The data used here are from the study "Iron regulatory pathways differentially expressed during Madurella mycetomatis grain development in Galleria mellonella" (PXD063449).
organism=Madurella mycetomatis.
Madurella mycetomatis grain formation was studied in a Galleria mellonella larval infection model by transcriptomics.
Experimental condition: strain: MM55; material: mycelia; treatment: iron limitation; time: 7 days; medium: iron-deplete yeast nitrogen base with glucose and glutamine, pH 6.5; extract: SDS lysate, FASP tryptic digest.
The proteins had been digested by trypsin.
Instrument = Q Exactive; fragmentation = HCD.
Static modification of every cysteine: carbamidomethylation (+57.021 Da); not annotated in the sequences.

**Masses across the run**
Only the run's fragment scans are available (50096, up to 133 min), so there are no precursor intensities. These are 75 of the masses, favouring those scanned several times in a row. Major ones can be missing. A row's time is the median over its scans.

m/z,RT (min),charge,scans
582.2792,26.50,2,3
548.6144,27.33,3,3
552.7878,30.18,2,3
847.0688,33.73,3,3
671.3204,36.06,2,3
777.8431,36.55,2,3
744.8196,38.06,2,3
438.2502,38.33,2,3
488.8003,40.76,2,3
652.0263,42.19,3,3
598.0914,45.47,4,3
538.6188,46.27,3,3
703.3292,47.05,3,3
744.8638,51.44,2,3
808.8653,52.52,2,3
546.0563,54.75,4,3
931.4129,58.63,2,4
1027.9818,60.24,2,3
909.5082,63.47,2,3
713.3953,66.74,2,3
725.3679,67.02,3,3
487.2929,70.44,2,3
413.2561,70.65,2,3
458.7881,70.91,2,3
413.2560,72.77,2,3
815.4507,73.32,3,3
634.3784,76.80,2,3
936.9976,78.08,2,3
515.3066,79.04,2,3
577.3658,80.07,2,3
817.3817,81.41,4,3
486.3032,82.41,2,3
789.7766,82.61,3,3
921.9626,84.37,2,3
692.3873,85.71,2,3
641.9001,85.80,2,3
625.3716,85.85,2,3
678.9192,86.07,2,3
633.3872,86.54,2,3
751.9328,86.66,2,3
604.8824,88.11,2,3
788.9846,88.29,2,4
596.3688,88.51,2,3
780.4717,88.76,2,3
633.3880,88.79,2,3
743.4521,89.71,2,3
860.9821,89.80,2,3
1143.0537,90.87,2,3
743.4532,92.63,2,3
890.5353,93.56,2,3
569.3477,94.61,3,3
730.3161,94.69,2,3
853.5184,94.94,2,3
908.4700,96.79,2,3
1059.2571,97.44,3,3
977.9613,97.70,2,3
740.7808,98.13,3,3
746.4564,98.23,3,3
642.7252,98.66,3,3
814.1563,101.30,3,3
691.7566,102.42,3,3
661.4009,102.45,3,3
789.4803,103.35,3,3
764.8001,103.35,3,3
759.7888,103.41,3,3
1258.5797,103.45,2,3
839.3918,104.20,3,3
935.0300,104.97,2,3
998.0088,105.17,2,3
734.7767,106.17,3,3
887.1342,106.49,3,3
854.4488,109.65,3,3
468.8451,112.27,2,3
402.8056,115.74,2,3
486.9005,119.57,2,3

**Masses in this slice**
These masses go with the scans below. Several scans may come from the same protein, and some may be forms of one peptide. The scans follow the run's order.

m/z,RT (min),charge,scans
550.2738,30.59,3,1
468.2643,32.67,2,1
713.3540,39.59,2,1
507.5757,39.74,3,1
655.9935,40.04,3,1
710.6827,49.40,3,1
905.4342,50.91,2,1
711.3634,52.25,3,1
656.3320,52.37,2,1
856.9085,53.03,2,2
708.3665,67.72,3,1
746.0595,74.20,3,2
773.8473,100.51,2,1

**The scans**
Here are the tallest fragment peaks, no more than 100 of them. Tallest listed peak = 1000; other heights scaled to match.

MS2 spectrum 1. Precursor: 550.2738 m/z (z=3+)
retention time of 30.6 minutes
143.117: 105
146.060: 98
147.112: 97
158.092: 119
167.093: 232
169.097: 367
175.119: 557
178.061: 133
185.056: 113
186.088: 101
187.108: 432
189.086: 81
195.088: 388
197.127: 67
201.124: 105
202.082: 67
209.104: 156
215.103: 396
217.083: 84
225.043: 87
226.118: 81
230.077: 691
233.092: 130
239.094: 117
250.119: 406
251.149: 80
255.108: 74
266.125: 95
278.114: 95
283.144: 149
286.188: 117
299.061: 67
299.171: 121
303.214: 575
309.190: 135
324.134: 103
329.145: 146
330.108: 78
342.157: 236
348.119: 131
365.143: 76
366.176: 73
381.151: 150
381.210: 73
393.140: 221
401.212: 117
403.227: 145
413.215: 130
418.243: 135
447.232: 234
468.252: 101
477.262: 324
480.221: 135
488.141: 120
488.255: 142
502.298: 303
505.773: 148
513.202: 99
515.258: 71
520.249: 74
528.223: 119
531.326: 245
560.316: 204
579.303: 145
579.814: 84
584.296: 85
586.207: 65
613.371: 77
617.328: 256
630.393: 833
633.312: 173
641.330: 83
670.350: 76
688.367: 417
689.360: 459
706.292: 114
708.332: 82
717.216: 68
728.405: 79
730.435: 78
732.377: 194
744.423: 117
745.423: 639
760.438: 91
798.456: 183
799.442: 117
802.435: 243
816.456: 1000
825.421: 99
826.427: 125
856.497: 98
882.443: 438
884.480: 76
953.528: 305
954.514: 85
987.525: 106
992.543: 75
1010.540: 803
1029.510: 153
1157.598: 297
Likeliest peptide: VDNYFGHADVLDRK
How sure: very high, 99%
From: Putative sterigmatocystin biosynthesis peroxidase stcC (MMYC01_207222, A0A175VYS0)
Peak identities:
147.11,y1
303.21,y2
418.24,y3
531.33,y4
630.39,y5
745.42,y6
816.46,y7
953.53,y8
477.26,y8^2
1010.54,y9
505.77,y9^2
1157.60,y10
579.30,y10^2
215.10,b2
329.15,b3
286.19,y2-NH3
401.21,y3-NH3
613.37,y5-NH3
798.46,y7-H2O
799.44,y7-NH3
468.25,y8-H2O^2
187.11,a2
266.13,internal GHA
342.16,internal FGH
381.15,internal GHAD
393.14,internal DNY

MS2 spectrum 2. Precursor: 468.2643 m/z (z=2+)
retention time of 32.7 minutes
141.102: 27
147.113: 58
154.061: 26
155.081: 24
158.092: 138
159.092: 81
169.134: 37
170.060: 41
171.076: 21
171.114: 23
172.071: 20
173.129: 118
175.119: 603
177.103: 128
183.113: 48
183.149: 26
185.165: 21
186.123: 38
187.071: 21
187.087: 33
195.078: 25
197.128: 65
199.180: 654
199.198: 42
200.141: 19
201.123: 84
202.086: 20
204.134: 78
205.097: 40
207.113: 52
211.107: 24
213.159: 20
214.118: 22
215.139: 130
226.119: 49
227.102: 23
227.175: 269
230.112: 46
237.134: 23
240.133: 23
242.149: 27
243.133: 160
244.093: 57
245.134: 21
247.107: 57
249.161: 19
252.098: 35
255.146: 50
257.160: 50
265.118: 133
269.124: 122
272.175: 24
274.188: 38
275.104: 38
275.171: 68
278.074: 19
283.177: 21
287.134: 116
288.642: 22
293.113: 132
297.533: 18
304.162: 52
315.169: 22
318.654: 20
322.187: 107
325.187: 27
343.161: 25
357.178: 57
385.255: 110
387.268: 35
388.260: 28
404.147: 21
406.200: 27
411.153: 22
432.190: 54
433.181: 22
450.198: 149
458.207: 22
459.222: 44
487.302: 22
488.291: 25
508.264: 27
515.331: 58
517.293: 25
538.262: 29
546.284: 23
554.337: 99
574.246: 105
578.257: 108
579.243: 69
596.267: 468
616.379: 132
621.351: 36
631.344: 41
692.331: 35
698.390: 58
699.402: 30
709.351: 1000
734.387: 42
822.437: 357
Likeliest peptide: ILIEYER
How sure: very high, 98%
From: Putative sterigmatocystin biosynthesis peroxidase stcC (MMYC01_207222, A0A175VYS0)
Peak identities:
175.12,y1
304.16,y2
596.27,y4
709.35,y5
822.44,y6
227.18,b2
158.09,y1-NH3
287.13,y2-NH3
450.20,y3-NH3
578.26,y4-H2O
579.24,y4-NH3
692.33,y5-NH3
199.18,a2
215.14,internal IE-CO
243.13,internal IE
265.12,internal EY-CO
275.10,internal EY-H2O
293.11,internal EY
406.20,internal IEY

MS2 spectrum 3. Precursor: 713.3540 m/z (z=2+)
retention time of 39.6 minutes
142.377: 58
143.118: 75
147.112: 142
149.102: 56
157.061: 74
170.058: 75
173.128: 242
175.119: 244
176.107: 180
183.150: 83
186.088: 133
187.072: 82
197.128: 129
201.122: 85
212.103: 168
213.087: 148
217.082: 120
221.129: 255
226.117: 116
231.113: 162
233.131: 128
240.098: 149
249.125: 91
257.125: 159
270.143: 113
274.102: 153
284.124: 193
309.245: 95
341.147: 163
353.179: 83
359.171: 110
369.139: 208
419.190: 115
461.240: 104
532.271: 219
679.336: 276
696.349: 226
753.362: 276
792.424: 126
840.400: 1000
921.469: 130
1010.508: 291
Likeliest peptide: FTQQELFANAEK
How sure: very high, 99%
From: Putative sterigmatocystin biosynthesis peroxidase stcC (MMYC01_207222, A0A175VYS0)
Peak identities:
147.11,y1
461.24,y4
532.27,y5
679.34,y6
792.42,y7
921.47,y8
249.13,b2
231.11,b2-H2O
359.17,b3-H2O
221.13,a2
257.13,internal ANA

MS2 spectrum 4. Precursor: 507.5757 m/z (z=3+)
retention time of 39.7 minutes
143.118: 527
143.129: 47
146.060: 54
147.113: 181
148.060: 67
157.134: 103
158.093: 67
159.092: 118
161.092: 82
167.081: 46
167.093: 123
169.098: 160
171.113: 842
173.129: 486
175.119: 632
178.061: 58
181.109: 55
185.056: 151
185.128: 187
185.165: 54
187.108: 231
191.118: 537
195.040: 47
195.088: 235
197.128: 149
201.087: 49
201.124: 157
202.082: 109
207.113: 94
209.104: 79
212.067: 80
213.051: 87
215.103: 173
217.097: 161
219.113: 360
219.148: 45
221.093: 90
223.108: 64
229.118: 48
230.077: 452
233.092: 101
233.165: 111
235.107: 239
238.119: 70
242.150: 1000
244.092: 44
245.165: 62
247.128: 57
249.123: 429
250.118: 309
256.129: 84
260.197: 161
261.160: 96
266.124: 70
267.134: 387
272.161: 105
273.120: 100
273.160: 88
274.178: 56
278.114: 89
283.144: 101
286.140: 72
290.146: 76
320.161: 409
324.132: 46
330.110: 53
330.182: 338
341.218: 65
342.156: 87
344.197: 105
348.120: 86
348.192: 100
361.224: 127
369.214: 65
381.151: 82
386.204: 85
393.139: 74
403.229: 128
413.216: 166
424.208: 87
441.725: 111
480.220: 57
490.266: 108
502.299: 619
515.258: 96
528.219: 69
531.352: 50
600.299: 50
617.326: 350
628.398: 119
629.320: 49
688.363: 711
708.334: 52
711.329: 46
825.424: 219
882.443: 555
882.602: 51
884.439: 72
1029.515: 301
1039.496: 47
Against scan 1, the neutral mass is about 128.09 Da lighter. The peaks in common include that scan's b2. Shifted by that mass: scan 1's y2 to 175.12 (y1 here), y3 to 290.15 (y2 here), y4 to 403.23 (y3 here), y5 to 502.30 (y4 here), y6 to 617.33 (y5 here).
Likeliest peptide: VDNYFGHADVLDR
How sure: very high, 99%
From: Putative sterigmatocystin biosynthesis peroxidase stcC (MMYC01_207222, A0A175VYS0)
Peak identities:
175.12,y1
290.15,y2
403.23,y3
502.30,y4
617.33,y5
688.36,y6
825.42,y7
413.22,y7^2
882.44,y8
441.73,y8^2
1029.52,y9
515.26,y9^2
711.33,y12^2
215.10,b2
158.09,y1-NH3
273.12,y2-NH3
386.20,y3-NH3
600.30,y5-NH3
187.11,a2
266.12,internal GHA
286.14,internal ADV
324.13,internal HAD
342.16,internal FGH
381.15,internal GHAD
393.14,internal DNY

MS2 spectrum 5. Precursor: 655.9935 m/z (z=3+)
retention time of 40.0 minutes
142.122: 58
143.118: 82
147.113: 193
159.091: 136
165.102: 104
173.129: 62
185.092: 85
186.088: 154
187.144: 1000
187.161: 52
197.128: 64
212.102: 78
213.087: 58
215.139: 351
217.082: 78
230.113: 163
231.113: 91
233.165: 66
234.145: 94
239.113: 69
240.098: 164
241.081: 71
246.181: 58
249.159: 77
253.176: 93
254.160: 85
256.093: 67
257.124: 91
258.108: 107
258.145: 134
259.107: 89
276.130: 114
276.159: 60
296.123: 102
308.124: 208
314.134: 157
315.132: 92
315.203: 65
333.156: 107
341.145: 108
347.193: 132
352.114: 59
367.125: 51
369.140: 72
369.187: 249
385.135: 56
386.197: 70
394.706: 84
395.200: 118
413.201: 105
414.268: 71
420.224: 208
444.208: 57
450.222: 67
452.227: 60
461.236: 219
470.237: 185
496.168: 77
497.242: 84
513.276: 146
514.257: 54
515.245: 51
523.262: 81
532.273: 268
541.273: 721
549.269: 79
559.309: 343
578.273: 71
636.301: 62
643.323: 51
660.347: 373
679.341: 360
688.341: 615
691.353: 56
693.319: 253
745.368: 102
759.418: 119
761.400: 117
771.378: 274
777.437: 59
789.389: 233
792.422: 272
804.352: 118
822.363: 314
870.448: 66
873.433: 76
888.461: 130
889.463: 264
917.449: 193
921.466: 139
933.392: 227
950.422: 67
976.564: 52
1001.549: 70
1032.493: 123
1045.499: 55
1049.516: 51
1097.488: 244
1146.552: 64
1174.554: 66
Relative to scan 3, this peptide measures about 540.27 Da heavier. Recurring here: scan 3's y1, y4, y5, y6, y7 and y8. Shifted by that mass: scan 3's b2 to 789.39 (b7 here).
Likeliest peptide: RPDTAFTQQELFANAEK
How sure: very high, 99%
From: Putative sterigmatocystin biosynthesis peroxidase stcC (MMYC01_207222, A0A175VYS0)
Peak identities:
147.11,y1
276.16,y2
347.19,y3
461.24,y4
532.27,y5
679.34,y6
792.42,y7
921.47,y8
1049.52,y9
254.16,b2
369.19,b3
470.24,b4
541.27,b5
688.34,b6
789.39,b7
395.20,b7^2
917.45,b8
1045.50,b9
523.26,b9^2
1174.55,b10
258.15,y2-H2O
444.21,y4-NH3
514.26,y5-H2O
515.25,y5-NH3
1032.49,y9-NH3
452.23,b4-H2O
771.38,b7-H2O
386.20,b7-H2O^2
450.22,b8-H2O^2
513.28,a5
660.35,a6
1146.55,a10
257.12,internal ANA
296.12,internal PDT-H2O
314.13,internal PDT
315.13,internal NAE
333.16,internal FAN

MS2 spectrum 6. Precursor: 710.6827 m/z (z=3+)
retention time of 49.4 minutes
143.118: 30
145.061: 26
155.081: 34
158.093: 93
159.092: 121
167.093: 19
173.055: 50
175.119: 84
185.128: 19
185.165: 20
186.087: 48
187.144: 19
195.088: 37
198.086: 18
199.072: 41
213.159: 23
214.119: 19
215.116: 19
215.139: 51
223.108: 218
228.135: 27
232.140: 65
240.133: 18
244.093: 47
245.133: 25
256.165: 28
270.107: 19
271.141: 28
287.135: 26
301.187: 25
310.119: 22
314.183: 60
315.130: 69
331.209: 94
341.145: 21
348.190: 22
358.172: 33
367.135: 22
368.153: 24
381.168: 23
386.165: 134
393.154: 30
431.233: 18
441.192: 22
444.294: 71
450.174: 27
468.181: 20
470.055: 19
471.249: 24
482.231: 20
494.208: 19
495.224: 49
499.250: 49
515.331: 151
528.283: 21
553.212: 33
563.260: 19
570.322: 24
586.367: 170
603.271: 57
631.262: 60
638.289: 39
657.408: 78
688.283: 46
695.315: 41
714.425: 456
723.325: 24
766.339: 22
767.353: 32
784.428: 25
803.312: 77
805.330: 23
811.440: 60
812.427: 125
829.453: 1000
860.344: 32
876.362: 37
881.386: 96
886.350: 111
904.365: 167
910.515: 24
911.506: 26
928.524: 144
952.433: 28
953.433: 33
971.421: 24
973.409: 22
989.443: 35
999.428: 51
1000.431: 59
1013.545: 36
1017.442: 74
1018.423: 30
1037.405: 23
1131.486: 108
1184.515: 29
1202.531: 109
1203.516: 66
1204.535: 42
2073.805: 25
Likeliest peptide: SYWGHGDTINAVN[Deamidated]GAAAIVGR
How sure: high, 90%
From: Putative sterigmatocystin biosynthesis peroxidase stcC (MMYC01_207222, A0A175VYS0)
Peak identities:
175.12,y1
232.14,y2
331.21,y3
444.29,y4
515.33,y5
586.37,y6
657.41,y7
714.43,y8
829.45,y9
928.52,y10
494.21,b4
631.26,b5
688.28,b6
803.31,b7
904.37,b8
1017.44,b9
1131.49,b10
1202.53,b11
158.09,y1-NH3
215.12,y2-NH3
314.18,y3-NH3
812.43,y9-NH3
393.15,b7-H2O^2
886.35,b8-H2O
999.43,b9-H2O
1184.52,b11-H2O
223.11,a2
603.27,a5
876.36,a8
989.44,a9
145.06,internal GD-CO
167.09,internal GH-CO
173.06,internal GD
185.13,internal AI
185.17,internal IV-CO
186.09,internal NA
187.14,internal TI-CO
195.09,internal GH
213.16,internal IV
214.12,internal AAA
215.14,internal TI
228.14,internal IN
244.09,internal N[Deamidated]GA
256.17,internal AAI
271.14,internal GAAA
315.13,internal N[Deamidated]GAA
367.14,internal GHGD
381.17,internal WGH
159.09,W immonium
1000.43,b9-H2O 13C

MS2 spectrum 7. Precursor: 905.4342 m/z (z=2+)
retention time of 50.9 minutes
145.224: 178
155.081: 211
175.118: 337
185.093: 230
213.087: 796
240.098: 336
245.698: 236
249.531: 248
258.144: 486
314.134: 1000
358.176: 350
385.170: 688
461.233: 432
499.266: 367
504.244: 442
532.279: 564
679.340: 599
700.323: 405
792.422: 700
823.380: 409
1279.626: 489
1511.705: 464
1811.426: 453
Compared with scan 5, the neutral mass is about 156.10 Da lighter. Recurring here: scan 5's y4, y6 and y7. Moved by the same mass: that scan's b3 to 213.09 (b2 here), b4 to 314.13 (b3 here), b5 to 385.17 (b4 here).
Likeliest peptide: PDTAFTQQELFANAEK
How sure: high, 90%
From: Putative sterigmatocystin biosynthesis peroxidase stcC (MMYC01_207222, A0A175VYS0)
Peak identities:
461.23,y4
679.34,y6
792.42,y7
213.09,b2
314.13,b3
385.17,b4
258.14,y2-H2O
185.09,a2

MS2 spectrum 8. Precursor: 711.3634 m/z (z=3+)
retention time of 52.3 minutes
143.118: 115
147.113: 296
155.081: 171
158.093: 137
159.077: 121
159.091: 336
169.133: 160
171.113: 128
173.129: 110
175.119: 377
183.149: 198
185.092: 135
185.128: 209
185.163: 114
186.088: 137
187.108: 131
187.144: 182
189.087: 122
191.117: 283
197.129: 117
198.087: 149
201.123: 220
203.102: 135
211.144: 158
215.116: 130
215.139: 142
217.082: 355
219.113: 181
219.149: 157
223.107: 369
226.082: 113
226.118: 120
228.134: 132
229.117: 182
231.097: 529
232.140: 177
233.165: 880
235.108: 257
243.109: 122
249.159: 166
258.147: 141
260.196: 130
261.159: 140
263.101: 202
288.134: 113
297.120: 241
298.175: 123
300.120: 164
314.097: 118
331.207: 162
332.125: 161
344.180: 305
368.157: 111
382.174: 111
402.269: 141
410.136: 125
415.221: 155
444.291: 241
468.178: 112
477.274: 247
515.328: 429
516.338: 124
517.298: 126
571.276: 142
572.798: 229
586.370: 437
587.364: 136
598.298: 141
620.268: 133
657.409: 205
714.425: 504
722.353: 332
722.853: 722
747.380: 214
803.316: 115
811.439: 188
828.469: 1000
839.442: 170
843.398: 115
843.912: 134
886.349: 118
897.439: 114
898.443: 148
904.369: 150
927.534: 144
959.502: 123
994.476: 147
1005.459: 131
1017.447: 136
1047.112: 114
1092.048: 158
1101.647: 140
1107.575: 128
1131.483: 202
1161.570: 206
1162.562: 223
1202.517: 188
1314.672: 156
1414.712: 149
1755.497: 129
Likeliest peptide: SYWGHGDTINAVNGAAAIVGR as its M+3 isotope
How sure: high, 90%
From: Putative sterigmatocystin biosynthesis peroxidase stcC (MMYC01_207222, A0A175VYS0)
Peak identities:
175.12,y1
232.14,y2
331.21,y3
444.29,y4
515.33,y5
586.37,y6
657.41,y7
714.43,y8
828.47,y9
927.53,y10
803.32,b7
904.37,b8
1017.45,b9
1131.48,b10
1202.52,b11
843.40,b17^2
158.09,y1-NH3
215.12,y2-NH3
811.44,y9-NH3
886.35,b8-H2O
223.11,a2
243.11,internal NGA
159.09,W immonium

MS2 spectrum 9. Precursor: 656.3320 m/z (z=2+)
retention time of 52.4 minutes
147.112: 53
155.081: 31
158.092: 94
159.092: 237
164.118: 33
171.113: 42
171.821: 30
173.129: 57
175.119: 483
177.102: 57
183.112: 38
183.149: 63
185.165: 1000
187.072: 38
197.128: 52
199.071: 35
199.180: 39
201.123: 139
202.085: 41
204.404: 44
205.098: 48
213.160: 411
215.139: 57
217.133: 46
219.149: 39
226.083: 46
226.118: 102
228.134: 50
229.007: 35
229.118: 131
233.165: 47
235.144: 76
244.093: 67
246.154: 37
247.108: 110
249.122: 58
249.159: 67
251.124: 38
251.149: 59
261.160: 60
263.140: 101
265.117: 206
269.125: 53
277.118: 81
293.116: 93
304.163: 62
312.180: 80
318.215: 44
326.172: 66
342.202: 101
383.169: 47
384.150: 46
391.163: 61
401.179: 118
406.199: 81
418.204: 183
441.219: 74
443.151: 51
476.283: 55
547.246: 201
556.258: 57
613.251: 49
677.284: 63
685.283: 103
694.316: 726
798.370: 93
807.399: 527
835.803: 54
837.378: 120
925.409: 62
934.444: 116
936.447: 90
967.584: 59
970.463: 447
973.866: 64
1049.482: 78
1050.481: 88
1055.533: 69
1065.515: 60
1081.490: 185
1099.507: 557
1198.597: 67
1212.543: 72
Likeliest peptide: LVEYLFENER
How sure: very high, 99%
From: Putative sterigmatocystin biosynthesis peroxidase stcC (MMYC01_207222, A0A175VYS0)
Peak identities:
175.12,y1
304.16,y2
418.20,y3
547.25,y4
694.32,y5
807.40,y6
970.46,y7
1099.51,y8
213.16,b2
342.20,b3
158.09,y1-NH3
401.18,y3-NH3
677.28,y5-NH3
1081.49,y8-H2O
185.17,a2
201.12,internal VE-CO
226.08,internal EN-H2O
229.12,internal VE
233.17,internal LF-CO
244.09,internal EN
249.12,internal FE-CO
261.16,internal LF
277.12,internal FE
391.16,internal FEN
406.20,internal EYL

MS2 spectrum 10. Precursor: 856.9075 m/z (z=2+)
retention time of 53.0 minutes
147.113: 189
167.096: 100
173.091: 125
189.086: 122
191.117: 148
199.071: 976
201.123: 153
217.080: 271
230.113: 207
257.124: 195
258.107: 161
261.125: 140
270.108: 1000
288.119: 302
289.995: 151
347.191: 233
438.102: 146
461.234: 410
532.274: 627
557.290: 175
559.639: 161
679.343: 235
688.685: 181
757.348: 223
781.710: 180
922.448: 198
Relative to scan 7, this peptide measures about 97.05 Da lighter. Recurring here: that scan's y4 and y6. Shifted by that mass: scan 7's b3 to 217.08 (b2 here), b4 to 288.12 (b3 here).
Likeliest peptide: DTAFTQQELFANAEK
How sure: very high, 99%
From: Putative sterigmatocystin biosynthesis peroxidase stcC (MMYC01_207222, A0A175VYS0)
Peak identities:
147.11,y1
347.19,y3
461.23,y4
532.27,y5
679.34,y6
217.08,b2
288.12,b3
199.07,b2-H2O
270.11,b3-H2O
189.09,a2
173.09,internal TA
230.11,internal TQ
257.12,internal QQ
258.11,internal QE

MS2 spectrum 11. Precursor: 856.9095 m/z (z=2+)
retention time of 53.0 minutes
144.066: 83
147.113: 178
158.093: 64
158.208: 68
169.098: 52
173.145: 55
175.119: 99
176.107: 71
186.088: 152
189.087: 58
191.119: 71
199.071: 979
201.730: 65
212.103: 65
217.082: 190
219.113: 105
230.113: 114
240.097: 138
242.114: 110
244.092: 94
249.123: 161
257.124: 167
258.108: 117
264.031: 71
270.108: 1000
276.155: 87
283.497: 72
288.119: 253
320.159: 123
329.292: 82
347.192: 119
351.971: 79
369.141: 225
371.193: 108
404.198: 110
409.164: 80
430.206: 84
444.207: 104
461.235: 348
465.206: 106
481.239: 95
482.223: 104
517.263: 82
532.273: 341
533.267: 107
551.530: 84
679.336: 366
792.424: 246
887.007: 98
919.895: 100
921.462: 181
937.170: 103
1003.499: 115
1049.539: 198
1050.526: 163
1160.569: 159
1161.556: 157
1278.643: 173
Same precursor as scan 10 and at about the same time. Shared peaks include scan 10's b2, b3, y1, y3, y4, y5 and y6.
Likeliest peptide: DTAFTQQELFANAEK
How sure: very high, 99%
From: Putative sterigmatocystin biosynthesis peroxidase stcC (MMYC01_207222, A0A175VYS0)
Peak identities:
147.11,y1
276.16,y2
347.19,y3
461.24,y4
532.27,y5
679.34,y6
792.42,y7
921.46,y8
1278.64,y11
217.08,b2
288.12,b3
444.21,y4-NH3
199.07,b2-H2O
270.11,b3-H2O
189.09,a2
158.09,internal AN-CO
186.09,internal AN
191.12,internal AF-CO
212.10,internal TQ-H2O
219.11,internal AF
230.11,internal TQ
240.10,internal QE-H2O
249.12,internal FT
257.12,internal QQ
258.11,internal QE
320.16,internal TAF
371.19,internal QEL

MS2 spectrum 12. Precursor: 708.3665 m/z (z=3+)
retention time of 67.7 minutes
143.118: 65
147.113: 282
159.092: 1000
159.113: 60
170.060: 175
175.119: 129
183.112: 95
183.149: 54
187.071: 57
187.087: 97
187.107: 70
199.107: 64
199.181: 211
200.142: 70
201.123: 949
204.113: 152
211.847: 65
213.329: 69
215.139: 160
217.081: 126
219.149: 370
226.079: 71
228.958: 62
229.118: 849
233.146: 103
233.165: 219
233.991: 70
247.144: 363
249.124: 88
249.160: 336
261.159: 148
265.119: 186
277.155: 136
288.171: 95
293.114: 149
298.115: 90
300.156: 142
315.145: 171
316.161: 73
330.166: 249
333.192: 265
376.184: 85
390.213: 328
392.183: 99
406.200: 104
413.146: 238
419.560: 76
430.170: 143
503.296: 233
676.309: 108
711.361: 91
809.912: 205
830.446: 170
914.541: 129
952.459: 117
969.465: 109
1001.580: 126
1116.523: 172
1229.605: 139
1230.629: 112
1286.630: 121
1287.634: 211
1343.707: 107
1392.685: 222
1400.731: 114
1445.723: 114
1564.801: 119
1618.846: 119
Likeliest peptide: VEYLFENERLPTELGWK
How sure: very high, 99%
From: Putative sterigmatocystin biosynthesis peroxidase stcC (MMYC01_207222, A0A175VYS0)
Peak identities:
147.11,y1
333.19,y2
390.21,y3
503.30,y4
830.45,y7
809.91,y13^2
229.12,b2
392.18,b3
201.12,a2
300.16,internal ELG
159.09,W immonium

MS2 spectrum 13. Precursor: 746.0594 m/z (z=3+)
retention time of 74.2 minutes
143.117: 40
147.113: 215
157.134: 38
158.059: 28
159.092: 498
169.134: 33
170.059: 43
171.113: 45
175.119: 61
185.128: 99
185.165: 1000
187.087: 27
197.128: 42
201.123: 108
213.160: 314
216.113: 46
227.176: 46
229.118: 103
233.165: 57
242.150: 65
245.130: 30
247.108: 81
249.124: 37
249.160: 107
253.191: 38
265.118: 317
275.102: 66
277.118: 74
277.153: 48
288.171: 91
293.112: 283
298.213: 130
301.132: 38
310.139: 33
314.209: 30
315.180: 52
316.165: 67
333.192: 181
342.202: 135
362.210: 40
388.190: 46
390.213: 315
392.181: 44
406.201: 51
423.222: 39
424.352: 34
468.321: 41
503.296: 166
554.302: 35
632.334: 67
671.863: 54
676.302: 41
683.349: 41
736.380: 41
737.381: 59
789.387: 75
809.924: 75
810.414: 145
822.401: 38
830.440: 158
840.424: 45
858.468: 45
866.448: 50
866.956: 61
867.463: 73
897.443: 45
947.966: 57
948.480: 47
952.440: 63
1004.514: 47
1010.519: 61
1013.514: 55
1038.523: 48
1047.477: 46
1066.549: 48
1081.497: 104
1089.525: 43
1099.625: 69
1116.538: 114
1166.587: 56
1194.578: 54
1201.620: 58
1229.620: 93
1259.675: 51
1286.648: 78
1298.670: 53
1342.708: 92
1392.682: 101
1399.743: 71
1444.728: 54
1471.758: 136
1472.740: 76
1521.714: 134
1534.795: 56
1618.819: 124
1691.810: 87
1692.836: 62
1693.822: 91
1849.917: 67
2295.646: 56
Relative to scan 12, this peptide measures about 113.08 Da heavier. Shared peaks include that scan's y1, y2, y3, y4 and y7. Moved by the same mass, divided by the ion's charge: that scan's b2 to 342.20 (b3 here), y13^2 to 866.45 (y14^2 here).
Likeliest peptide: LVEYLFENERLPTELGWK
How sure: very high, 99%
From: Putative sterigmatocystin biosynthesis peroxidase stcC (MMYC01_207222, A0A175VYS0)
Peak identities:
147.11,y1
333.19,y2
390.21,y3
503.30,y4
632.33,y5
830.44,y7
1099.63,y9
1342.71,y11
671.86,y11^2
1471.76,y12
736.38,y12^2
1618.82,y13
866.45,y14^2
213.16,b2
342.20,b3
315.18,y2-H2O
316.17,y2-NH3
185.17,a2
314.21,a3
143.12,internal LG-CO
171.11,internal LG
201.12,internal VE-CO
229.12,internal VE
249.12,internal FE-CO
249.16,internal YL-CO
265.12,internal EY-CO
275.10,internal EY-H2O
277.12,internal FE
277.15,internal YL
293.11,internal EY
392.18,internal VEY
159.09,W immonium
866.96,y14^2 13C
867.46,y14^2 13C2

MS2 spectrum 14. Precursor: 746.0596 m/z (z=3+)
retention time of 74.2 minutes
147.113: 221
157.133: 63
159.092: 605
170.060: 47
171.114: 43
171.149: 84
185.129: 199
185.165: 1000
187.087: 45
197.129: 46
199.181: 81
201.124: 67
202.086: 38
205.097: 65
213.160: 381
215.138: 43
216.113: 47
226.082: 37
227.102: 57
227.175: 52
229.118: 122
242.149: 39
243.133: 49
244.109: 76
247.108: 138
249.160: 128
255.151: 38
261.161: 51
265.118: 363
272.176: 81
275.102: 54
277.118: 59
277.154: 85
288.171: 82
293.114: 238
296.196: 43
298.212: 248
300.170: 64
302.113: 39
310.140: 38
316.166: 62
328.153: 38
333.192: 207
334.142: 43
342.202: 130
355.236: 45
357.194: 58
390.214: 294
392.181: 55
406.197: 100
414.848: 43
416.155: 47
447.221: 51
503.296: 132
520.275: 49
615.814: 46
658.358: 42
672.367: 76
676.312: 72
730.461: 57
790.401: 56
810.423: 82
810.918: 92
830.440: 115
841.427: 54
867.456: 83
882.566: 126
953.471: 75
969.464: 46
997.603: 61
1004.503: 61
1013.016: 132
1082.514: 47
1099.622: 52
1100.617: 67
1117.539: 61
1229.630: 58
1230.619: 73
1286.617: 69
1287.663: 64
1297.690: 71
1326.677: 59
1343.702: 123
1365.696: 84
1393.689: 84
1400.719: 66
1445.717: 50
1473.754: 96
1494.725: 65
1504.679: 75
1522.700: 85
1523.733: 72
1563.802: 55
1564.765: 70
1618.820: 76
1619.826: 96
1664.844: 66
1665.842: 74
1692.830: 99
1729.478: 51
The same precursor as scan 13 and at about the same time. Recurring here: that scan's b3, y1, y2, y3, y4, y7, y9 and y13.
Likeliest peptide: LVEYLFENERLPTELGWK
How sure: very high, 99%
From: Putative sterigmatocystin biosynthesis peroxidase stcC (MMYC01_207222, A0A175VYS0)
Peak identities:
147.11,y1
333.19,y2
390.21,y3
503.30,y4
830.44,y7
1099.62,y9
1618.82,y13
213.16,b2
342.20,b3
316.17,y2-NH3
185.17,a2
357.19,internal LGW
392.18,internal VEY
406.20,internal EYL
159.09,W immonium
1100.62,y9 13C
1619.83,y13 13C

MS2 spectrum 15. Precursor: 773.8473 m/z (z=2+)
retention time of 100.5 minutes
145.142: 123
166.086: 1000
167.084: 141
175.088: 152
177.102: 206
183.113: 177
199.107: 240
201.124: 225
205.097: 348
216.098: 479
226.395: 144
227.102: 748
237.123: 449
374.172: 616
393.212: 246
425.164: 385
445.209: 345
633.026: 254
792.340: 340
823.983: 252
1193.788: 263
Likeliest peptide: TNPEFAMSDLGFAF
How sure: low, 60%
From: Putative sterigmatocystin biosynthesis peroxidase stcC (MMYC01_207222, A0A175VYS0), if the peptide is right
Peak identities:
166.09,y1
237.12,y2
216.10,b2
425.16,b4-NH3
374.17,internal PEF
445.21,internal PEFA

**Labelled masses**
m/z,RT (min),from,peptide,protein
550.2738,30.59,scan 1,VDNYFGHADVLDRK,Putative sterigmatocystin biosynthesis peroxidase stcC (A0A175VYS0)
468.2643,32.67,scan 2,ILIEYER,Putative sterigmatocystin biosynthesis peroxidase stcC (A0A175VYS0)
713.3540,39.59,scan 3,FTQQELFANAEK,Putative sterigmatocystin biosynthesis peroxidase stcC (A0A175VYS0)
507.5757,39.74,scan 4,VDNYFGHADVLDR,Putative sterigmatocystin biosynthesis peroxidase stcC (A0A175VYS0)
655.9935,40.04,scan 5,RPDTAFTQQELFANAEK,Putative sterigmatocystin biosynthesis peroxidase stcC (A0A175VYS0)
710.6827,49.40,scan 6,SYWGHGDTINAVN[Deamidated]GAAAIVGR,Putative sterigmatocystin biosynthesis peroxidase stcC (A0A175VYS0)
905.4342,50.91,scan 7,PDTAFTQQELFANAEK,Putative sterigmatocystin biosynthesis peroxidase stcC (A0A175VYS0)
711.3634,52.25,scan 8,SYWGHGDTINAVNGAAAIVGR as its M+3 isotope,Putative sterigmatocystin biosynthesis peroxidase stcC (A0A175VYS0)
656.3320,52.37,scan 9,LVEYLFENER,Putative sterigmatocystin biosynthesis peroxidase stcC (A0A175VYS0)
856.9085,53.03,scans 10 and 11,DTAFTQQELFANAEK,Putative sterigmatocystin biosynthesis peroxidase stcC (A0A175VYS0)
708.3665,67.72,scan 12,VEYLFENERLPTELGWK,Putative sterigmatocystin biosynthesis peroxidase stcC (A0A175VYS0)
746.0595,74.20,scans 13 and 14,LVEYLFENERLPTELGWK,Putative sterigmatocystin biosynthesis peroxidase stcC (A0A175VYS0)
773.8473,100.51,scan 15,TNPEFAMSDLGFAF (uncertain),"Putative sterigmatocystin biosynthesis peroxidase stcC (A0A175VYS0), if the peptide is right"

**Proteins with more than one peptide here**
- Scans 1, 2, 3, 4, 5, 6, 7, 8, 9, 10, 11, 12, 13 and 14: 11 peptides of Putative sterigmatocystin biosynthesis peroxidase stcC (MMYC01_207222, A0A175VYS0). These scans cover residues 119-132, 139-159 and 203-244 of its 269 residues. Scan 15 may belong here too.